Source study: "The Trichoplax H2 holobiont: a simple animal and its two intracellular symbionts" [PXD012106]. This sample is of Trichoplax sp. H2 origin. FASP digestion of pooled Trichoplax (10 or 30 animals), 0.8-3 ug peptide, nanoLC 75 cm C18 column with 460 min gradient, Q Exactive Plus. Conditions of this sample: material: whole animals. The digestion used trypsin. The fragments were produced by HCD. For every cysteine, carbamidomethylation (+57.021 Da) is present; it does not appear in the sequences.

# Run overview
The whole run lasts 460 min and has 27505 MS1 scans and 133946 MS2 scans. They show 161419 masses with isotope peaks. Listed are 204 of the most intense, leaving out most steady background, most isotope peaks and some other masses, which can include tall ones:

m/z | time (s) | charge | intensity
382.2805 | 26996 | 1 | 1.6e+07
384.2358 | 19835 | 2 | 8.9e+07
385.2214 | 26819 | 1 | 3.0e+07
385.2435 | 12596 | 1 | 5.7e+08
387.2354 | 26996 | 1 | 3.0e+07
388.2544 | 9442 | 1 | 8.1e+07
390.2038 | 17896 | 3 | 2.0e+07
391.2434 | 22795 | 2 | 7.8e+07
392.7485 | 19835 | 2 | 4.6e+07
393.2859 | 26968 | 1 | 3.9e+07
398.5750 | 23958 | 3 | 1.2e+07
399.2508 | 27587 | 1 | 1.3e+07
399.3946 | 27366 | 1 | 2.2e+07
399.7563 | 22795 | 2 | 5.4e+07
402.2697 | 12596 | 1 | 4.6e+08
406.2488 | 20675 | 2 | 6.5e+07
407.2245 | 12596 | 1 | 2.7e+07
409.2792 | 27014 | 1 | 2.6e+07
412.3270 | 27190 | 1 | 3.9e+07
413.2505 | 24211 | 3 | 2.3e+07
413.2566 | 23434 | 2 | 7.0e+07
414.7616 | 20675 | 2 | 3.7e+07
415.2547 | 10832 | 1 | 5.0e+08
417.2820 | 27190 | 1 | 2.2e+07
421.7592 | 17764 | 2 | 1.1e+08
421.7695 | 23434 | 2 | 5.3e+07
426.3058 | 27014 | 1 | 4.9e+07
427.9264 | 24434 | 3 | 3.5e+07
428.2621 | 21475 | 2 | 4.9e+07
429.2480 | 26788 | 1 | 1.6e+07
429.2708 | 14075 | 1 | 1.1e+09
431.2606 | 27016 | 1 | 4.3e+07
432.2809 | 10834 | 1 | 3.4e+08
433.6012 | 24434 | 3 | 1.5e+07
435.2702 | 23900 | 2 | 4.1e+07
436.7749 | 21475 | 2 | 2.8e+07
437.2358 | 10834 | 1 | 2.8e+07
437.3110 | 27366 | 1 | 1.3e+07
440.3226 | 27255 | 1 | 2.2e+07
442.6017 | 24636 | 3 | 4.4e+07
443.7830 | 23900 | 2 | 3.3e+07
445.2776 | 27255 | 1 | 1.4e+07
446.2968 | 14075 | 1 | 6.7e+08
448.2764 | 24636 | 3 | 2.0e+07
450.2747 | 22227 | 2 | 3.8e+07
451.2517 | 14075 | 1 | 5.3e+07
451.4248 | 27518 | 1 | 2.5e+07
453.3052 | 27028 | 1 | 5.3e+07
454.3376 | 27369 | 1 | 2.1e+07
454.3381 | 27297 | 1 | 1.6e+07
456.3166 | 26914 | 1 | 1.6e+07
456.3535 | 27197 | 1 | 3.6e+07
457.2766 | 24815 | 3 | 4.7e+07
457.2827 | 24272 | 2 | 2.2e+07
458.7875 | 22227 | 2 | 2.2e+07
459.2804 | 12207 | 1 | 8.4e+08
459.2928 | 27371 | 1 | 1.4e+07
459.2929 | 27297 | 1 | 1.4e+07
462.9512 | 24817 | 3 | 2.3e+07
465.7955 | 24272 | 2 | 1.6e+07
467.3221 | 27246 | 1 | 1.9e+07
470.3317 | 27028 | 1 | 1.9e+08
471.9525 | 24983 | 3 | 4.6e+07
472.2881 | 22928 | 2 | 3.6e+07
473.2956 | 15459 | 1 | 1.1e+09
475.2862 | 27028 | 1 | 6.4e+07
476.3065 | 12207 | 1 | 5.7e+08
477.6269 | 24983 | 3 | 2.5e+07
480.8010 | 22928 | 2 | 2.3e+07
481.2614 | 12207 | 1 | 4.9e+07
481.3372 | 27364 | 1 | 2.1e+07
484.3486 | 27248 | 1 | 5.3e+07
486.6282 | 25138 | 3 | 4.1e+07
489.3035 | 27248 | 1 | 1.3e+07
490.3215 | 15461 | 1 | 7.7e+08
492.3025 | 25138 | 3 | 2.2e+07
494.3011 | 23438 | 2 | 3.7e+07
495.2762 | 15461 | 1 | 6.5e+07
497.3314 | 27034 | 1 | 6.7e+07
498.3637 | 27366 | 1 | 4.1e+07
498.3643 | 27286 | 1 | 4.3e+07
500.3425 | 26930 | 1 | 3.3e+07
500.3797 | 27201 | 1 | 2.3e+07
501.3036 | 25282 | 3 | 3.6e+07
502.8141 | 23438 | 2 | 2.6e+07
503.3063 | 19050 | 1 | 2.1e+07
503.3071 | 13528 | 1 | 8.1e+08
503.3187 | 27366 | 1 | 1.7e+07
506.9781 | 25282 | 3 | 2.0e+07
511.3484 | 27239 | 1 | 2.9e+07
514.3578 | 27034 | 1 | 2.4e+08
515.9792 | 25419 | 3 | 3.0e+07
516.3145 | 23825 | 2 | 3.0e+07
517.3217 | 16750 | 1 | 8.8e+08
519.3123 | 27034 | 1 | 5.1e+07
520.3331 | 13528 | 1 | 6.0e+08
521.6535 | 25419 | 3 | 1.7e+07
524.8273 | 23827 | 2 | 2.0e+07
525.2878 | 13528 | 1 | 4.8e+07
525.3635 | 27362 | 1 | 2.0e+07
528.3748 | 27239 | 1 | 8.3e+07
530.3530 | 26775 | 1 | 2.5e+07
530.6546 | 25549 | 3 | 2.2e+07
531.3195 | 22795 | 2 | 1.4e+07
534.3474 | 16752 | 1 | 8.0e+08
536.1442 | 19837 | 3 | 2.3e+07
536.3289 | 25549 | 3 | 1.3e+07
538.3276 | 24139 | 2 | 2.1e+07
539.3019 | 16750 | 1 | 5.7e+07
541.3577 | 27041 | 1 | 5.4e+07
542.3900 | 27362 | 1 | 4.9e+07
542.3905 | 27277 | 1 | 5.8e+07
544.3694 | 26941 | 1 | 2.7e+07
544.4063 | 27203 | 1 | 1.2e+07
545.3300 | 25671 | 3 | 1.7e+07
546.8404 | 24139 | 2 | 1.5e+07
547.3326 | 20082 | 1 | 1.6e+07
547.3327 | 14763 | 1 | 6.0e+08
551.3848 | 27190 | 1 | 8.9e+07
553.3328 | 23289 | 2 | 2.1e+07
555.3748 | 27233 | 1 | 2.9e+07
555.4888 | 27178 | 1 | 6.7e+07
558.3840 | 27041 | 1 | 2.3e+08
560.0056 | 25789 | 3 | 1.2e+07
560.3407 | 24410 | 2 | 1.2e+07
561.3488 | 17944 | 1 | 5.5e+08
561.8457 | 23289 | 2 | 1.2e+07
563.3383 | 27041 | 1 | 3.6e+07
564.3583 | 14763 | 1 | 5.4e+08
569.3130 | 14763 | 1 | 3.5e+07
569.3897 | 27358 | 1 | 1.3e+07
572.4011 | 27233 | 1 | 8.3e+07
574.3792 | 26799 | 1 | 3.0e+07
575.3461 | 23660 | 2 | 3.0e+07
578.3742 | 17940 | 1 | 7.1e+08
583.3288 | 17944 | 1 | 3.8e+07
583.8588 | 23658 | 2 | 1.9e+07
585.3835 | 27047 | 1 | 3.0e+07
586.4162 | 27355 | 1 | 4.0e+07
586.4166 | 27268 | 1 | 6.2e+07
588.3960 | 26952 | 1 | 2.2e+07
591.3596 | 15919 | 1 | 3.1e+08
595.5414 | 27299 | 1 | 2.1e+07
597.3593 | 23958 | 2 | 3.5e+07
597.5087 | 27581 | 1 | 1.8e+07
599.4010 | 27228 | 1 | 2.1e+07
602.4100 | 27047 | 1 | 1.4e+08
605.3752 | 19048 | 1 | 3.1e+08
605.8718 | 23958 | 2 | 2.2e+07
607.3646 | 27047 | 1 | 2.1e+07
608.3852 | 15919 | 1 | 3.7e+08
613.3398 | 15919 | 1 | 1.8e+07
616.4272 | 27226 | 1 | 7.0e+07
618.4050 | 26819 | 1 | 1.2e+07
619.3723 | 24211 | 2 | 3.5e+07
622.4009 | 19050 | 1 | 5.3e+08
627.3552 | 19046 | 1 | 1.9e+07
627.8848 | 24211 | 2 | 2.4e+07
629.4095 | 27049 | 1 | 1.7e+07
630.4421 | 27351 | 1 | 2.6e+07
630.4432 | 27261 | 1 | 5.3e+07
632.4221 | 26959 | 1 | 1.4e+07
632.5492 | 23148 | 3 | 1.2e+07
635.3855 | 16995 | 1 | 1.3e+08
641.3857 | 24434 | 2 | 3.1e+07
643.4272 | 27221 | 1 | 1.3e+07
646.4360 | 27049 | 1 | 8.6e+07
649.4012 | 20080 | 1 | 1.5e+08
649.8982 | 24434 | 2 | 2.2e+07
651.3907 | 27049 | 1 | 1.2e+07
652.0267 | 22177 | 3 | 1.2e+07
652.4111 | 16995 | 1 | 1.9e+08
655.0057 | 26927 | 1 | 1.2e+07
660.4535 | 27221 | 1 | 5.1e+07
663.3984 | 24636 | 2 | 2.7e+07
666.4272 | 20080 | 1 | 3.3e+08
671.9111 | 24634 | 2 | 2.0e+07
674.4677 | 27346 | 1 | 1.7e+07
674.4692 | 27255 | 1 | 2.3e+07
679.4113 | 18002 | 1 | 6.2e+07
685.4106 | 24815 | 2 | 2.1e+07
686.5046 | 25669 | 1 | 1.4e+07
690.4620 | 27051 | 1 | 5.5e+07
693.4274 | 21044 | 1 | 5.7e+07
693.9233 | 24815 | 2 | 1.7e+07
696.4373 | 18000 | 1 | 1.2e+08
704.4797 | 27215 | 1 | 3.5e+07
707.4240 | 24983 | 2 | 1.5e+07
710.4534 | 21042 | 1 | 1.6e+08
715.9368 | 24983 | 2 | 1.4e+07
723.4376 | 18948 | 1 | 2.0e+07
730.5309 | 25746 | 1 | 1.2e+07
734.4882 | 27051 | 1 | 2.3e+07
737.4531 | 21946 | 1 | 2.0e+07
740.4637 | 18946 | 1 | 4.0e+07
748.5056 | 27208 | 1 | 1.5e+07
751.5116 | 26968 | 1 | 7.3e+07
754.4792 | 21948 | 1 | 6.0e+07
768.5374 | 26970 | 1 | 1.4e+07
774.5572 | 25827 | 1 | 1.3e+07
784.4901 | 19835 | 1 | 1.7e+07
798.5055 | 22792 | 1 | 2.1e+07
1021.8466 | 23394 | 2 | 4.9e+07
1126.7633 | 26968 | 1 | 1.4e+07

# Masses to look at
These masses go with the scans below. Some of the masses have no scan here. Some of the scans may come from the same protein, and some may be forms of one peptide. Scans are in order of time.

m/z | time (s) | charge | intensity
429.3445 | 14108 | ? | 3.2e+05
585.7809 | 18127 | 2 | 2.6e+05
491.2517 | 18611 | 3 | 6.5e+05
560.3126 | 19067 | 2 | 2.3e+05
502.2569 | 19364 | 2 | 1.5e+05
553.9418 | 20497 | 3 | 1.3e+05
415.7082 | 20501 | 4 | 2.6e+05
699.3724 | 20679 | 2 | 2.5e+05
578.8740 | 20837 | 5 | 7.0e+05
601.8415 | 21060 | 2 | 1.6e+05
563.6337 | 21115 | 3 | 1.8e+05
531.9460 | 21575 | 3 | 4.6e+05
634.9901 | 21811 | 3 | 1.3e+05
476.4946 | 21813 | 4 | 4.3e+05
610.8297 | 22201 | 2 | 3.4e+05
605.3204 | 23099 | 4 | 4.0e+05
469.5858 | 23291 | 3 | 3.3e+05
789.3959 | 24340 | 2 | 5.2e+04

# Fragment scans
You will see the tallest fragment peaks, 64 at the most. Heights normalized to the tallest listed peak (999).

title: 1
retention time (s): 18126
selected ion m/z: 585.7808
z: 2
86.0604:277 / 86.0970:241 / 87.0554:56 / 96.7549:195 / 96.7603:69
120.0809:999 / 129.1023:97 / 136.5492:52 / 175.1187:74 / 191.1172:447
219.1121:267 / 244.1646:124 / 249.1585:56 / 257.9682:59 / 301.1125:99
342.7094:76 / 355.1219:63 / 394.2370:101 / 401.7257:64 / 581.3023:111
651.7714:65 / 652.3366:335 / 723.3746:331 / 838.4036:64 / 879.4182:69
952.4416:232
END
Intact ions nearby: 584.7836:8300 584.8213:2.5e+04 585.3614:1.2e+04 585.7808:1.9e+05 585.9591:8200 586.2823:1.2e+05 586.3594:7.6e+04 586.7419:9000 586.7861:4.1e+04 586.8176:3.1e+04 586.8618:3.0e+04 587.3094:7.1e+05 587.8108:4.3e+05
Peak identities: 120.0809: imm(F) | 191.1172: a2 | 652.3366: y6 | 723.3746: y7 | 219.1121: b2 | 952.4416: y9 | 581.3023: y5 | 301.1125: AND internal | 175.1187: y1 | 838.4036: y8 | 87.0554: imm(N)
Proposed peptide: FANDAATAFSR
Est. probability: 99%
Competing matches: n/a
From: Uncharacterized protein (TRIADDRAFT_37214, B3RPD7, Trichoplax adhaerens)

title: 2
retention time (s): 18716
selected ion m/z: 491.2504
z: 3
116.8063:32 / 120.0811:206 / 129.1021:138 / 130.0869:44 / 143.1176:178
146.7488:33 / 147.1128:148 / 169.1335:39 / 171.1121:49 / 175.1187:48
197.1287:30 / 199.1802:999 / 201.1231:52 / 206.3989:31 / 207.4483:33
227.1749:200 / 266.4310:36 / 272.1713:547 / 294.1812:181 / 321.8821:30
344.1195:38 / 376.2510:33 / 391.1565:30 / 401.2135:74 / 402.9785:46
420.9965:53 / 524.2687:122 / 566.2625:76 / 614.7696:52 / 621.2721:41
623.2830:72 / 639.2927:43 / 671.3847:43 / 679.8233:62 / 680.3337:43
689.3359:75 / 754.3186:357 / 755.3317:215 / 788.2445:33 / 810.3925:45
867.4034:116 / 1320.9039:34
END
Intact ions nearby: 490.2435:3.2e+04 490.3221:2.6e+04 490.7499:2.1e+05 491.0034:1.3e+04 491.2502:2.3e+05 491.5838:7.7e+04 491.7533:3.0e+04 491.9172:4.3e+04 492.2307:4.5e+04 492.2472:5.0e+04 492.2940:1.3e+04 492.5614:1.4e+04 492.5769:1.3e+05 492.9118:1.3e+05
Peak identities: 199.1802: a2 | 272.1713: y2 | 227.1749: b2 | 566.2625: y9^2+ | 689.3359: y5 | 401.2135: y3 | 623.2830: y10^2+ | 679.8233: y11^2+ | 614.7696: y10-NH3^2+ | 175.1187: y1 | 344.1195: NND internal
Proposed peptide: ILNNDNVCKEPR
Est. probability: 99%
Competing matches: n/a
From: Non-specific serine/threonine protein kinase (TRIADDRAFT_27989, B3S191, Trichoplax adhaerens)

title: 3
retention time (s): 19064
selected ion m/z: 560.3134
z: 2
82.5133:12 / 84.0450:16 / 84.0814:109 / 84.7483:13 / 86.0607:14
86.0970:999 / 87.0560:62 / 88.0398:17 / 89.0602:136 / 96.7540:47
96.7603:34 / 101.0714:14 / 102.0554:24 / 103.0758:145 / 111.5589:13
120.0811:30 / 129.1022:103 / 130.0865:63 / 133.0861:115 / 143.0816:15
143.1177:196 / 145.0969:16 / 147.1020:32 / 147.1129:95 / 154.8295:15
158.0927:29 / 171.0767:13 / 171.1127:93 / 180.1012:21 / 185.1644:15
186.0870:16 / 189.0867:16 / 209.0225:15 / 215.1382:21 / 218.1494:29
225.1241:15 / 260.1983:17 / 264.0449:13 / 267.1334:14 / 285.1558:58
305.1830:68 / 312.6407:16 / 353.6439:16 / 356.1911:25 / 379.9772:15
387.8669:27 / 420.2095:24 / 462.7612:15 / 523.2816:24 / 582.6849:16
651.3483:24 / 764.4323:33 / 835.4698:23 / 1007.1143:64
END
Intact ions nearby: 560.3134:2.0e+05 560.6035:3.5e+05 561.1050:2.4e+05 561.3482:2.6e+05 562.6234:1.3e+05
Peak identities: 86.0970: imm(L/I) | 143.1177: a2 | 84.0814: imm(K-NH3) | 129.1022: y1-H2O | 147.1129: y1 | 171.1127: b2 | 130.0865: y1-NH3 | 87.0560: imm(N) | 285.1558: b3 | 764.4323: y6 | 120.0811: imm(F) | 158.0927: NA-CO internal | 356.1911: b4 | 651.3483: y5 | 523.2816: y4 | 835.4698: y7 | 84.0450: imm(Q-NH3) | 186.0870: NA internal | 101.0714: imm(Q)
Proposed peptide: GLNAIQTQFK
Est. probability: 99%
Competing matches: n/a
From: Tetraspanin (TRIADDRAFT_63517, B3RLW5, Trichoplax adhaerens)

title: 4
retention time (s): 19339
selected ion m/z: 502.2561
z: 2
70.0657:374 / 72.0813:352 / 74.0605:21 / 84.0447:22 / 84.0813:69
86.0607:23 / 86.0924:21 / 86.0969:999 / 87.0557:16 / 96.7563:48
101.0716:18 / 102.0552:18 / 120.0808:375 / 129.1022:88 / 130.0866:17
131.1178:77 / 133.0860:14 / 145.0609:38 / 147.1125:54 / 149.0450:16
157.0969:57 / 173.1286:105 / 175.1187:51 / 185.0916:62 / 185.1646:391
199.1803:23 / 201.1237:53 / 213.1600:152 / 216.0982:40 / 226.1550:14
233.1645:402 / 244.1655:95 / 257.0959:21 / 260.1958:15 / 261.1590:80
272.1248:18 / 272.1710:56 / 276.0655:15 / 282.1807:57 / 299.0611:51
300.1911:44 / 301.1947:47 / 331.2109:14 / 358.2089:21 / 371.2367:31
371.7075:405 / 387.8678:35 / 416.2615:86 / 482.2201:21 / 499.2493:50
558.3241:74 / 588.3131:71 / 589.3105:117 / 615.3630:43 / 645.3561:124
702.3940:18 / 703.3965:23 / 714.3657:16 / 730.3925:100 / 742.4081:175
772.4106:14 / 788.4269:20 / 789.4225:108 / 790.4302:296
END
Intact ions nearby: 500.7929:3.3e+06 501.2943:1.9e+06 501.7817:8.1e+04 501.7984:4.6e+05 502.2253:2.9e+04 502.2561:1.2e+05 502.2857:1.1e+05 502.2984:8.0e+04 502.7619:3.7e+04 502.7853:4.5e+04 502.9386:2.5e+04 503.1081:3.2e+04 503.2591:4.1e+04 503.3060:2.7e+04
Peak identities: 86.0969: imm(L/I) | 70.0657: imm(P) | 72.0813: imm(V) | 730.3925: y6 | 272.1710: y2 | 175.1187: y1 | 615.3630: y5 | 371.2367: y3
Proposed peptide: LCDMIVPR
Est. probability: 99%
Competing matches: n/a
From: V-type proton ATPase subunit C (TRIADDRAFT_19844, B3RKI5, Trichoplax adhaerens)

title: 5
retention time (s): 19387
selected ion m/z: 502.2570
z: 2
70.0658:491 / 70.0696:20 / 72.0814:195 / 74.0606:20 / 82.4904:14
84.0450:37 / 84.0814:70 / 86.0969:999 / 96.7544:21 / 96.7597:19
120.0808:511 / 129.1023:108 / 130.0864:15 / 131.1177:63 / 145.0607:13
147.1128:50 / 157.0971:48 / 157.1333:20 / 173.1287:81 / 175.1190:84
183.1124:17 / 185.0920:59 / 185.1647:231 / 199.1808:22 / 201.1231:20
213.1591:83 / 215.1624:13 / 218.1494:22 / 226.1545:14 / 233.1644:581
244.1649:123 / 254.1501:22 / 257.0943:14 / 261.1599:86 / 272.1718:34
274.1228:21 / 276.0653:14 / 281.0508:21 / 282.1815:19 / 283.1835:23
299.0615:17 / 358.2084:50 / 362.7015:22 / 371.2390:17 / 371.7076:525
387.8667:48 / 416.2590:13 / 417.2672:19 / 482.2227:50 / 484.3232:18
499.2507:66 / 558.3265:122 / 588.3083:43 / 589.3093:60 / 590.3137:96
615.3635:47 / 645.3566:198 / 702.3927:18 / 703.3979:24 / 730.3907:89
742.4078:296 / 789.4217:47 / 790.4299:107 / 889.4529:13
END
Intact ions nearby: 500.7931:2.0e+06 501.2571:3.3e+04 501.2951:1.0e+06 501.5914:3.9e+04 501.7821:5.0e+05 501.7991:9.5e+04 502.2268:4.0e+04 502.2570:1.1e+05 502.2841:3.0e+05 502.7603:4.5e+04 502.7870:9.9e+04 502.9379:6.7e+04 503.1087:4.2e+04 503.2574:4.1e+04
Same precursor as scan 4. The peaks in common include scan 4's y1, y2, y3, y5 and y6.
Peak identities: 86.0969: imm(L/I) | 70.0658: imm(P) | 72.0814: imm(V) | 730.3907: y6 | 175.1190: y1 | 615.3635: y5 | 272.1718: y2 | 274.1228: b2 | 484.3232: y4 | 371.2390: y3
Proposed peptide: LCDMIVPR
Est. probability: 99%
Competing matches: n/a
From: V-type proton ATPase subunit C (TRIADDRAFT_19844, B3RKI5, Trichoplax adhaerens)

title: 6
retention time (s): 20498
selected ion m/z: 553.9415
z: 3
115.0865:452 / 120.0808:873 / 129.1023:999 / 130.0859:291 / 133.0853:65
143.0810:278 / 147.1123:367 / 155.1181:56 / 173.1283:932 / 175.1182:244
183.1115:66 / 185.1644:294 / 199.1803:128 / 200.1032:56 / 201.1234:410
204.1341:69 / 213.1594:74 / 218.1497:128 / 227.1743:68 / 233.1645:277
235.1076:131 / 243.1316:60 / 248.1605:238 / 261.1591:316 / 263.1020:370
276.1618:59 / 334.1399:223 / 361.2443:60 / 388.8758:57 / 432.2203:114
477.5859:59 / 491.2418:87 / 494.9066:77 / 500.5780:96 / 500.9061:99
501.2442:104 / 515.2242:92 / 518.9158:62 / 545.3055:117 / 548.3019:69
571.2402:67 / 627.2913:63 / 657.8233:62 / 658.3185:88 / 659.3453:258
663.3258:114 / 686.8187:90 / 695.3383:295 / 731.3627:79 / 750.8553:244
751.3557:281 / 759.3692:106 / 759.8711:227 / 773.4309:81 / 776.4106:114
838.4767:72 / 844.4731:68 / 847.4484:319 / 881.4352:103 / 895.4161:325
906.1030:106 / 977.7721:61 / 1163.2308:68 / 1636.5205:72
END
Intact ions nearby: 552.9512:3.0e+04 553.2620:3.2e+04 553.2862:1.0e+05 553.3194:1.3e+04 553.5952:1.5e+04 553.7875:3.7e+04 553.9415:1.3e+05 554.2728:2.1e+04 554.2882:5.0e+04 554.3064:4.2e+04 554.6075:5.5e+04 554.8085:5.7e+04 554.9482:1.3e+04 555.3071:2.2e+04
Peak identities: 129.1023: y1-H2O | 120.0808: imm(F) | 115.0865: a2 | 147.1123: y1 | 695.3383: y11^2+ | 130.0859: y1-NH3 | 751.3557: y12-NH3^2+ isotope | 143.0810: b2 | 750.8553: y12-NH3^2+ | 248.1605: y2 | 759.3692: y12^2+ | 361.2443: y3
Proposed peptide: AAQSEFDRQHEITK
Est. probability: 90%
Competing matches: n/a
From: Uncharacterized protein (TRIADDRAFT_37214, B3RPD7, Trichoplax adhaerens)

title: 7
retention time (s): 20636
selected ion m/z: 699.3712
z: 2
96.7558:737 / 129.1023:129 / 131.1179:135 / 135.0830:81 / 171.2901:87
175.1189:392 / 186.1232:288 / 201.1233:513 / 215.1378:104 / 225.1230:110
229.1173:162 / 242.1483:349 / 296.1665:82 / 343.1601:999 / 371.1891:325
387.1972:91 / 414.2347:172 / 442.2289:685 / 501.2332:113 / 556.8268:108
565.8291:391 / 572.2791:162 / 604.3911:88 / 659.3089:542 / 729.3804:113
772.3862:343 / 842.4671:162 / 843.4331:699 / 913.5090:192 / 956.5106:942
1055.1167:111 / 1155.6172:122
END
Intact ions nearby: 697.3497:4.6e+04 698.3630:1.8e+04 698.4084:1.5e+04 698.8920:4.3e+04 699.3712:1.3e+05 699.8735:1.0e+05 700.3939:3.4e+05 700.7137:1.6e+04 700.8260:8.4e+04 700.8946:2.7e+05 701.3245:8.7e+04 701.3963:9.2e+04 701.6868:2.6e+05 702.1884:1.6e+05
Peak identities: 343.1601: b3 | 956.5106: y9 | 843.4331: y8 | 442.2289: b4 | 659.3089: y6 | 201.1233: a2 | 175.1189: y1 | 772.3862: y7 | 414.2347: a4 | 229.1173: b2 | 572.2791: y5 | 501.2332: y4 | 387.1972: y3
Proposed peptide: DLNVLAISANPDR
Est. probability: 99%
Competing matches: n/a
From: Peptidase M14 domain-containing protein (TRIADDRAFT_36680, B3SAM2, Trichoplax adhaerens)

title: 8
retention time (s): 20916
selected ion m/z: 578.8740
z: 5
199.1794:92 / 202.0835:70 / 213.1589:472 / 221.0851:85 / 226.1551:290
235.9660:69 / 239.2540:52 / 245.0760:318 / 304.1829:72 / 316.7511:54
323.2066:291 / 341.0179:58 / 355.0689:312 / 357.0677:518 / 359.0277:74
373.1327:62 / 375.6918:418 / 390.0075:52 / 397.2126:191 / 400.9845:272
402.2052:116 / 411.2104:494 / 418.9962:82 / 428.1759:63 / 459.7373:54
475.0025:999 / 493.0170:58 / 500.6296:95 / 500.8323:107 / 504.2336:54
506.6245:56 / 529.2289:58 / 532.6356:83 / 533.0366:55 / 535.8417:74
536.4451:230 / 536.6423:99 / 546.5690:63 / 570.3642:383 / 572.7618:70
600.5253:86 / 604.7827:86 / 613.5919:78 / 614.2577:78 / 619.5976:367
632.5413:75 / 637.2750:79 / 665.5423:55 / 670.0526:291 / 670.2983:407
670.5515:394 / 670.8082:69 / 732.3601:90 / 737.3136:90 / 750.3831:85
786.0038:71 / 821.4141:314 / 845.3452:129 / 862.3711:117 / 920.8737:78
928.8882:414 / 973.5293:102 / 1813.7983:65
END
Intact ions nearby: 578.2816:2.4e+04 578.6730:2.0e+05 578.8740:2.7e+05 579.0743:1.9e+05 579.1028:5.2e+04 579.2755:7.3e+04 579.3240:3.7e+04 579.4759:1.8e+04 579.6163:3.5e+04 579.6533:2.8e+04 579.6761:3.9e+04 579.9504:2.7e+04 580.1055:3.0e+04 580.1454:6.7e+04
Peak identities: none made
Proposed peptide: no peptide assigned

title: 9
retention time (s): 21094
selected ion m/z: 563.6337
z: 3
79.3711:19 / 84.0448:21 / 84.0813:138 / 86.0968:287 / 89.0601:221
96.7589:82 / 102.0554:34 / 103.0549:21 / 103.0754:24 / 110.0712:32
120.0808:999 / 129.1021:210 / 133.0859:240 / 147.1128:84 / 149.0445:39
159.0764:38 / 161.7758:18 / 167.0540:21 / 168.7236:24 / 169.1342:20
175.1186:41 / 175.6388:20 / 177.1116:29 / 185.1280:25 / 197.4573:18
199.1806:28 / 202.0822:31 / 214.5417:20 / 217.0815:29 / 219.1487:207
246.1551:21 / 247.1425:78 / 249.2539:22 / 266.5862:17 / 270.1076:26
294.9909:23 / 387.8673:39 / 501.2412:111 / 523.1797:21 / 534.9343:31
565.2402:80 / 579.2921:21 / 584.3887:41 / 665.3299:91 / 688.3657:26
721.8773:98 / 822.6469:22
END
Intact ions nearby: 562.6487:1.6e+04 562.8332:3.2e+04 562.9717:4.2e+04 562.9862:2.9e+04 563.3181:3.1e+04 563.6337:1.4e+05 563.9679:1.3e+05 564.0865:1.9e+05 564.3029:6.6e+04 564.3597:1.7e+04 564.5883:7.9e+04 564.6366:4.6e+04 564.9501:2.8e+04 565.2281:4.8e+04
Peak identities: 120.0808: imm(F) | 86.0968: imm(L/I) | 219.1487: a2 | 84.0813: imm(K-NH3) | 721.8773: y13^2+ | 665.3299: y12^2+ | 247.1425: b2 | 175.1186: y1 | 102.0554: imm(E) | 217.0815: TD internal | 688.3657: y6 | 185.1280: IA internal | 84.0448: imm(E-H2O) | 246.1551: y2 | 579.2921: y10^2+
Proposed peptide: VFIATDEPKVVDEAR
Est. probability: 90%
Competing matches: n/a
From: Uncharacterized protein (TRIADDRAFT_49632, B3RKV6, Trichoplax adhaerens)

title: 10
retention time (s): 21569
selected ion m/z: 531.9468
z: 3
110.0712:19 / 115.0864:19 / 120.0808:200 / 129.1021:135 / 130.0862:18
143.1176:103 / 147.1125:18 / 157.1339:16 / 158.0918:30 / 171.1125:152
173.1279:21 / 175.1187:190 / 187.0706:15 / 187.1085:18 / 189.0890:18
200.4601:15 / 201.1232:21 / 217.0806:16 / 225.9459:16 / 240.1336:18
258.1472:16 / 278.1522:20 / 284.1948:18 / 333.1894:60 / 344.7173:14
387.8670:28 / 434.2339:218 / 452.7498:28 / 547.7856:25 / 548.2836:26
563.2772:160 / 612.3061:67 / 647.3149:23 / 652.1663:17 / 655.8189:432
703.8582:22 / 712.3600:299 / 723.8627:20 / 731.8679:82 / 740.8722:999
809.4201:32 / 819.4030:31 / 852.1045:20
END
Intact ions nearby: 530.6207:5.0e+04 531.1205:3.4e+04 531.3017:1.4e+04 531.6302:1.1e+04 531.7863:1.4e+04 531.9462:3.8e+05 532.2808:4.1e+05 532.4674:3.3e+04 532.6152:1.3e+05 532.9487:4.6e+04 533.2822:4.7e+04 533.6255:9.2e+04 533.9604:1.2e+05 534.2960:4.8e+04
Peak identities: 740.8722: y13^2+ | 655.8189: y11^2+ | 712.3600: y12^2+ | 434.2339: y4 | 120.0808: imm(F) | 175.1187: y1 | 563.2772: y5 | 171.1125: b2 | 143.1176: a2 | 731.8679: y13-H2O^2+ | 612.3061: y10^2+ | 333.1894: y3 | 809.4201: y7 | 158.0918: y1-NH3 | 548.2836: y9^2+ isotope | 547.7856: y9^2+ | 647.3149: y11-NH3^2+ | 703.8582: y12-NH3^2+ | 173.1279: LS-CO internal | 201.1232: LS internal | 284.1948: b3 | 217.0806: SE internal
Proposed peptide: IGLSEREFVETSAR
Est. probability: 99%
Competing matches: n/a
From: Uncharacterized protein (TRIADDRAFT_37214, B3RPD7, Trichoplax adhaerens)

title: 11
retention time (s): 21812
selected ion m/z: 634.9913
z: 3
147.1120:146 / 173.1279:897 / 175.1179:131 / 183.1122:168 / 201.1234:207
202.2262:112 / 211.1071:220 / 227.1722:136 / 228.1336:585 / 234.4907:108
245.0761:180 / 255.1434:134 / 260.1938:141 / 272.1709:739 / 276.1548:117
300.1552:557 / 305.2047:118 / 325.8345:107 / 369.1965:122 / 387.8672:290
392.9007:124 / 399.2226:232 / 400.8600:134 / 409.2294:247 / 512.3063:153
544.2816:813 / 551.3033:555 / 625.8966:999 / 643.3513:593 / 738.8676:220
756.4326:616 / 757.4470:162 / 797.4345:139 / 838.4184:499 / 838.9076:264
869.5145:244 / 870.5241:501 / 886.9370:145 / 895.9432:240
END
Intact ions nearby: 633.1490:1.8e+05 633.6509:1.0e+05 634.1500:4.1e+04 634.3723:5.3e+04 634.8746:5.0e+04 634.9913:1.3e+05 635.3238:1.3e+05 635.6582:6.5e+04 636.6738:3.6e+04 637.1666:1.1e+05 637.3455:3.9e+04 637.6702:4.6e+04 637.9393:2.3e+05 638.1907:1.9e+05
Peak identities: 272.1709: y2 | 228.1336: b2 | 551.3033: y5 | 838.4184: y15^2+ | 409.2294: y3 | 399.2226: y7^2+ | 211.1071: b2-NH3 | 738.8676: y13^2+ | 797.4345: y7 | 255.1434: y2-NH3 | 175.1179: y1 | 276.1548: y5^2+
Proposed peptide: INAQLENHDAFVAAHPR
Est. probability: 90%
Competing matches: n/a
From: maleylacetoacetate isomerase (TRIADDRAFT_32265, B3SAD2, Trichoplax adhaerens)

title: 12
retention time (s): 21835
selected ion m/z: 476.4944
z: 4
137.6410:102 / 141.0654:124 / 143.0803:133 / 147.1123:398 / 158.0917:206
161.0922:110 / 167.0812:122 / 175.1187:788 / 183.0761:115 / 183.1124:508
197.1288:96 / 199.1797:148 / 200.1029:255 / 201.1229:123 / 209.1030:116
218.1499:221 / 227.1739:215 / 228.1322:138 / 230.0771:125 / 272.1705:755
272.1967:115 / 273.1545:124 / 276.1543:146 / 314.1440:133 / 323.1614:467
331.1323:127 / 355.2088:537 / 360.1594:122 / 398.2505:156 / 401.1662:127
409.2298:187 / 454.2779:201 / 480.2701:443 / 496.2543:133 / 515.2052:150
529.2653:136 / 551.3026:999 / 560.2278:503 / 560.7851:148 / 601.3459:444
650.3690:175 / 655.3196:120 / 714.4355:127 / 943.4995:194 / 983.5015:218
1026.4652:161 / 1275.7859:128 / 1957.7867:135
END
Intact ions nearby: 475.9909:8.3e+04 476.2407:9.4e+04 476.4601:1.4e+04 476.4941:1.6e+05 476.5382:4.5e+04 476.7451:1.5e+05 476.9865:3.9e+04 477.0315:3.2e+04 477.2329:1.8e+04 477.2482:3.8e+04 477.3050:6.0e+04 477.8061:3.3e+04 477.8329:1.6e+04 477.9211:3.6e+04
The same neutral mass as scan 11, at another charge and at about the same time. Shared peaks include scan 11's b2, y1, y2, y3, y5 and y5^2+.
Peak identities: 551.3026: y5 | 175.1187: y1 | 272.1705: y2 | 480.2701: y4 | 983.5015: y9 | 158.0917: y1-NH3 | 409.2298: y3 | 650.3690: y6 | 560.7851: y10^2+ | 276.1543: y5^2+ | 228.1322: b2 | 314.1440: NAQ internal
Proposed peptide: INAQLENHDAFVAAHPR
Est. probability: 99%
Competing matches: n/a
From: maleylacetoacetate isomerase (TRIADDRAFT_32265, B3SAD2, Trichoplax adhaerens)

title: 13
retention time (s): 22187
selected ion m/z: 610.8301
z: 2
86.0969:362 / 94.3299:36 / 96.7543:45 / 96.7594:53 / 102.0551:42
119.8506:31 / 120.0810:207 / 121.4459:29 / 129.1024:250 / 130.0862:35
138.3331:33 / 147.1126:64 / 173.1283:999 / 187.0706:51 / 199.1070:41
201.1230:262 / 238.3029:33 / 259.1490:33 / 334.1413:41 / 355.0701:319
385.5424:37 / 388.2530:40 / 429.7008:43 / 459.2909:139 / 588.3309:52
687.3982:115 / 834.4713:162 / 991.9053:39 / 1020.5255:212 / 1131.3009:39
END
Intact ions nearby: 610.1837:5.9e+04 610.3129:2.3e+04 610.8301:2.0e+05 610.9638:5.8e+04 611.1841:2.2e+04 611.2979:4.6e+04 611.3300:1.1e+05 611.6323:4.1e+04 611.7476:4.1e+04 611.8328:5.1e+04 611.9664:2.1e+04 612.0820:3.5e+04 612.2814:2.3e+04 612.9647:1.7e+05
Peak identities: 173.1283: a2 | 86.0969: imm(L/I) | 201.1230: b2 | 129.1024: y1-H2O | 1020.5255: y9 | 120.0810: imm(F) | 834.4713: y7 | 459.2909: y4 | 687.3982: y6 | 147.1126: y1 | 588.3309: y5 | 187.0706: GE internal | 102.0551: imm(E) | 388.2530: y3 | 130.0862: y1-NH3
Proposed peptide: SLGEFVEAQLK
Est. probability: 99%
Competing matches: n/a
From: Uncharacterized protein (TRIADDRAFT_37214, B3RPD7, Trichoplax adhaerens)

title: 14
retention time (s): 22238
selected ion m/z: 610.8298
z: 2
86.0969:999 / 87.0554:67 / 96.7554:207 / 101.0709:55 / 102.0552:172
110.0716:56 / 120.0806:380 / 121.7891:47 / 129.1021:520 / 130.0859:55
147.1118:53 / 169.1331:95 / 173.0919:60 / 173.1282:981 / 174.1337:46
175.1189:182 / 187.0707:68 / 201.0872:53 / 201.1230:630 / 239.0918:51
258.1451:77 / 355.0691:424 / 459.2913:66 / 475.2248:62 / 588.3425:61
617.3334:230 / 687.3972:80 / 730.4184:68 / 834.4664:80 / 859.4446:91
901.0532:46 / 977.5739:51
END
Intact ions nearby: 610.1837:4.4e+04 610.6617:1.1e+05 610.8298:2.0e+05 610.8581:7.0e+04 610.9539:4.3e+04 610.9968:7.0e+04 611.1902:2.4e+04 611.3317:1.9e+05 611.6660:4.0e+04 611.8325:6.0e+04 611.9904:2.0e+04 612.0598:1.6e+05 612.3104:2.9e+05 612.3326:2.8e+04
The same precursor as scan 13. Shared peaks include that scan's b2, y1, y4, y5, y6 and y7.
Peak identities: 86.0969: imm(L/I) | 173.1282: a2 | 201.1230: b2 | 129.1021: y1-H2O | 120.0806: imm(F) | 102.0552: imm(E) | 687.3972: y6 | 834.4664: y7 | 258.1451: b3 | 187.0707: GE internal | 459.2913: y4 | 588.3425: y5 | 173.0919: EA-CO internal | 101.0709: imm(Q) | 130.0859: y1-NH3 | 201.0872: EA internal | 147.1118: y1 | 174.1337: a2 isotope
Proposed peptide: SLGEFVEAQLK
Est. probability: 99%
Competing matches: n/a
From: Uncharacterized protein (TRIADDRAFT_37214, B3RPD7, Trichoplax adhaerens)

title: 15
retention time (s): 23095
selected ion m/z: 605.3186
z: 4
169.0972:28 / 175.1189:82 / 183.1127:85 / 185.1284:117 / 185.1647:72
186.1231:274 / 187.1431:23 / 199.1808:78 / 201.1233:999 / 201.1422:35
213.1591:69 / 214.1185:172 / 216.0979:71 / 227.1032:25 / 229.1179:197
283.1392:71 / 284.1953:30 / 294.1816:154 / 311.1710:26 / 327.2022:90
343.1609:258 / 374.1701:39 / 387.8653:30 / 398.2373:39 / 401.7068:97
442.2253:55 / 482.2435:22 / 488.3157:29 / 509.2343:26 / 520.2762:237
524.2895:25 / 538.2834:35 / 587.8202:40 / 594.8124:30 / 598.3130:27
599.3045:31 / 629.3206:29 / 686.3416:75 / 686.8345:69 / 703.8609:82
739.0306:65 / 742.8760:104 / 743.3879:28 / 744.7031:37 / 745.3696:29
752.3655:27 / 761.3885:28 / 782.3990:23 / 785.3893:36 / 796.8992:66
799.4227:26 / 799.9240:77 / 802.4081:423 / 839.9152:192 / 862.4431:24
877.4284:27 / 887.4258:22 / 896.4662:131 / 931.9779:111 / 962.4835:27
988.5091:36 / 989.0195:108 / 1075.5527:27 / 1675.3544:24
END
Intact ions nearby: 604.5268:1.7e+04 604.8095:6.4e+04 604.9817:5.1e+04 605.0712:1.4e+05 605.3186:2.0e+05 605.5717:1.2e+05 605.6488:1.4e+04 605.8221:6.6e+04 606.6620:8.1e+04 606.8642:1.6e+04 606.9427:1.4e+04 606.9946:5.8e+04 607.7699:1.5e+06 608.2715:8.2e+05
Peak identities: 201.1233: a2 | 802.4081: y7 | 186.1231: NV-CO internal | 343.1609: b3 | 520.2762: y4 | 229.1179: b2 | 839.9152: y15^2+ | 214.1185: NV internal | 294.1816: y2 | 896.4662: y16^2+ | 185.1284: LA internal | 931.9779: y17^2+ | 989.0195: b19-H2O^2+ | 401.7068: y7^2+ | 327.2022: LNV internal | 703.8609: y12^2+ | 799.9240: b15-NH3^2+ | 185.1647: VL-CO internal | 283.1392: ANP internal | 213.1591: VL internal | 442.2253: b4 | 374.1701: PEF internal | 398.2373: NVLA internal | 785.3893: y7-NH3 | 538.2834: b5-NH3 | 284.1953: VLA internal | 752.3655: y13-NH3^2+ | 509.2343: PGQPE internal | 799.4227: b15-H2O^2+ | 227.1032: PE internal
Proposed peptide: DLNVLAISANPDRHVPGQPEFK via the M+1 peak
Est. probability: 90%
Competing matches: n/a
From: Peptidase M14 domain-containing protein (TRIADDRAFT_36680, B3SAM2, Trichoplax adhaerens)

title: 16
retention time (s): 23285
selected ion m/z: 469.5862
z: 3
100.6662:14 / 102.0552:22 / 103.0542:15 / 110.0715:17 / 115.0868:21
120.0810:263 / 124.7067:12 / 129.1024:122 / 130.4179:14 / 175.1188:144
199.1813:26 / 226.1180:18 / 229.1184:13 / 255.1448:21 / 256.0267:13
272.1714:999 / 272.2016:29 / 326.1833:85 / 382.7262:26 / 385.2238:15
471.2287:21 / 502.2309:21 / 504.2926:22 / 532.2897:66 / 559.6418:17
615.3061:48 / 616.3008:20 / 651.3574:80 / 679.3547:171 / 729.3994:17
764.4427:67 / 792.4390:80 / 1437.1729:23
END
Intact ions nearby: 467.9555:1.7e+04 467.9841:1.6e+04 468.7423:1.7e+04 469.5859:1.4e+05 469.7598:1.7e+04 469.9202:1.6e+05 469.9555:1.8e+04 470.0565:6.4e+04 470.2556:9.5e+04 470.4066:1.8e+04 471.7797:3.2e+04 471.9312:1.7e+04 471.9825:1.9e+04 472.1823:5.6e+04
Peak identities: 272.1714: y2 | 120.0810: b2-NH3^2+ | 679.3547: b5 | 175.1188: y1 | 651.3574: a5 | 792.4390: b6 | 764.4427: a6 | 532.2897: b4 | 615.3061: y5 | 504.2926: a4 | 102.0552: imm(E) | 502.2309: y4 | 255.1448: y2-NH3 | 385.2238: b3 | 229.1184: LD internal
Proposed peptide: VREFFLLDDPR
Est. probability: 99%
Competing matches: n/a
From: Non-specific serine/threonine protein kinase (TRIADDRAFT_27989, B3S191, Trichoplax adhaerens)

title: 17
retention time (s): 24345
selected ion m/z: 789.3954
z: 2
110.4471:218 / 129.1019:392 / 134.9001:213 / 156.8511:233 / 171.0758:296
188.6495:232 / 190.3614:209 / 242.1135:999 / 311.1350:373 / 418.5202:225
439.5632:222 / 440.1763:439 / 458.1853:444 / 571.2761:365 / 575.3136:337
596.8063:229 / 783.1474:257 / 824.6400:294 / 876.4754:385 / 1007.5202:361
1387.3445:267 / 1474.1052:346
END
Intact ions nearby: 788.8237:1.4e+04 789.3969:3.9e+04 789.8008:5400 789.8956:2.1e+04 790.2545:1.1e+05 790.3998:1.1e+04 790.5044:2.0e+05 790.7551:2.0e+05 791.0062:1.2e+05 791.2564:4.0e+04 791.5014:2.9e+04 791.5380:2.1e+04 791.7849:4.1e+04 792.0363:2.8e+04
Peak identities: 242.1135: b3 | 458.1853: b5 | 440.1763: b5-H2O | 876.4754: y8 | 311.1350: b4-H2O | 571.2761: b6 | 1007.5202: y9 | 575.3136: y5 | 171.0758: b2
Proposed peptide: [+42.0106]-AGASEIMSTISEAIR
Est. probability: 90%
Competing matches: n/a
From: E3 SUMO-protein ligase NSE2 (TRIADDRAFT_60175, B3S7I2, Trichoplax adhaerens)

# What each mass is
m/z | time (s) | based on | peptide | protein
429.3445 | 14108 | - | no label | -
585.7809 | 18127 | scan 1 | FANDAATAFSR | Uncharacterized protein (B3RPD7)
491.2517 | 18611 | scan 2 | ILNNDNVCKEPR | Non-specific serine/threonine protein kinase (B3S191)
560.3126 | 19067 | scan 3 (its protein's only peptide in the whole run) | GLNAIQTQFK | Tetraspanin (B3RLW5) (rests on one peptide)
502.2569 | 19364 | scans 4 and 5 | LCDMIVPR | V-type proton ATPase subunit C (B3RKI5)
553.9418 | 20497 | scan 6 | AAQSEFDRQHEITK | Uncharacterized protein (B3RPD7)
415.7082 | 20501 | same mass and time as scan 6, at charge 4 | AAQSEFDRQHEITK | Uncharacterized protein (B3RPD7)
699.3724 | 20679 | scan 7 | DLNVLAISANPDR | Peptidase M14 domain-containing protein (B3SAM2)
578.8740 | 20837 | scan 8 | no label | -
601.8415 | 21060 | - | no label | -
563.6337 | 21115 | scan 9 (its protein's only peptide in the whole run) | VFIATDEPKVVDEAR | Uncharacterized protein (B3RKV6) (rests on one peptide)
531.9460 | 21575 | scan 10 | IGLSEREFVETSAR | Uncharacterized protein (B3RPD7)
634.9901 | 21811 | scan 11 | INAQLENHDAFVAAHPR | maleylacetoacetate isomerase (B3SAD2)
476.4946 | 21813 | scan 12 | INAQLENHDAFVAAHPR | maleylacetoacetate isomerase (B3SAD2)
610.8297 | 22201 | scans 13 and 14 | SLGEFVEAQLK | Uncharacterized protein (B3RPD7)
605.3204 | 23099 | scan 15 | DLNVLAISANPDRHVPGQPEFK via the M+1 peak | Peptidase M14 domain-containing protein (B3SAM2)
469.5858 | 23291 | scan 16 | VREFFLLDDPR | Non-specific serine/threonine protein kinase (B3S191)
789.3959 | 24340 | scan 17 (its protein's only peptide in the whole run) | [+42.0106]-AGASEIMSTISEAIR | E3 SUMO-protein ligase NSE2 (B3S7I2) (rests on one peptide)

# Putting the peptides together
- Scans 1, 6, 10, 13 and 14: 4 peptides of Uncharacterized protein (TRIADDRAFT_37214, B3RPD7, Trichoplax adhaerens). These scans cover residues 7-17, 124-137, 200-213 and 229-239 of its 350 residues.
- Scans 2 and 16: 2 peptides of Non-specific serine/threonine protein kinase (TRIADDRAFT_27989, B3S191, Trichoplax adhaerens). These scans cover residues 69-91 of its 472 residues.
- Scans 7 and 15: 2 peptides of Peptidase M14 domain-containing protein (TRIADDRAFT_36680, B3SAM2, Trichoplax adhaerens). These scans cover residues 36-57 of its 416 residues.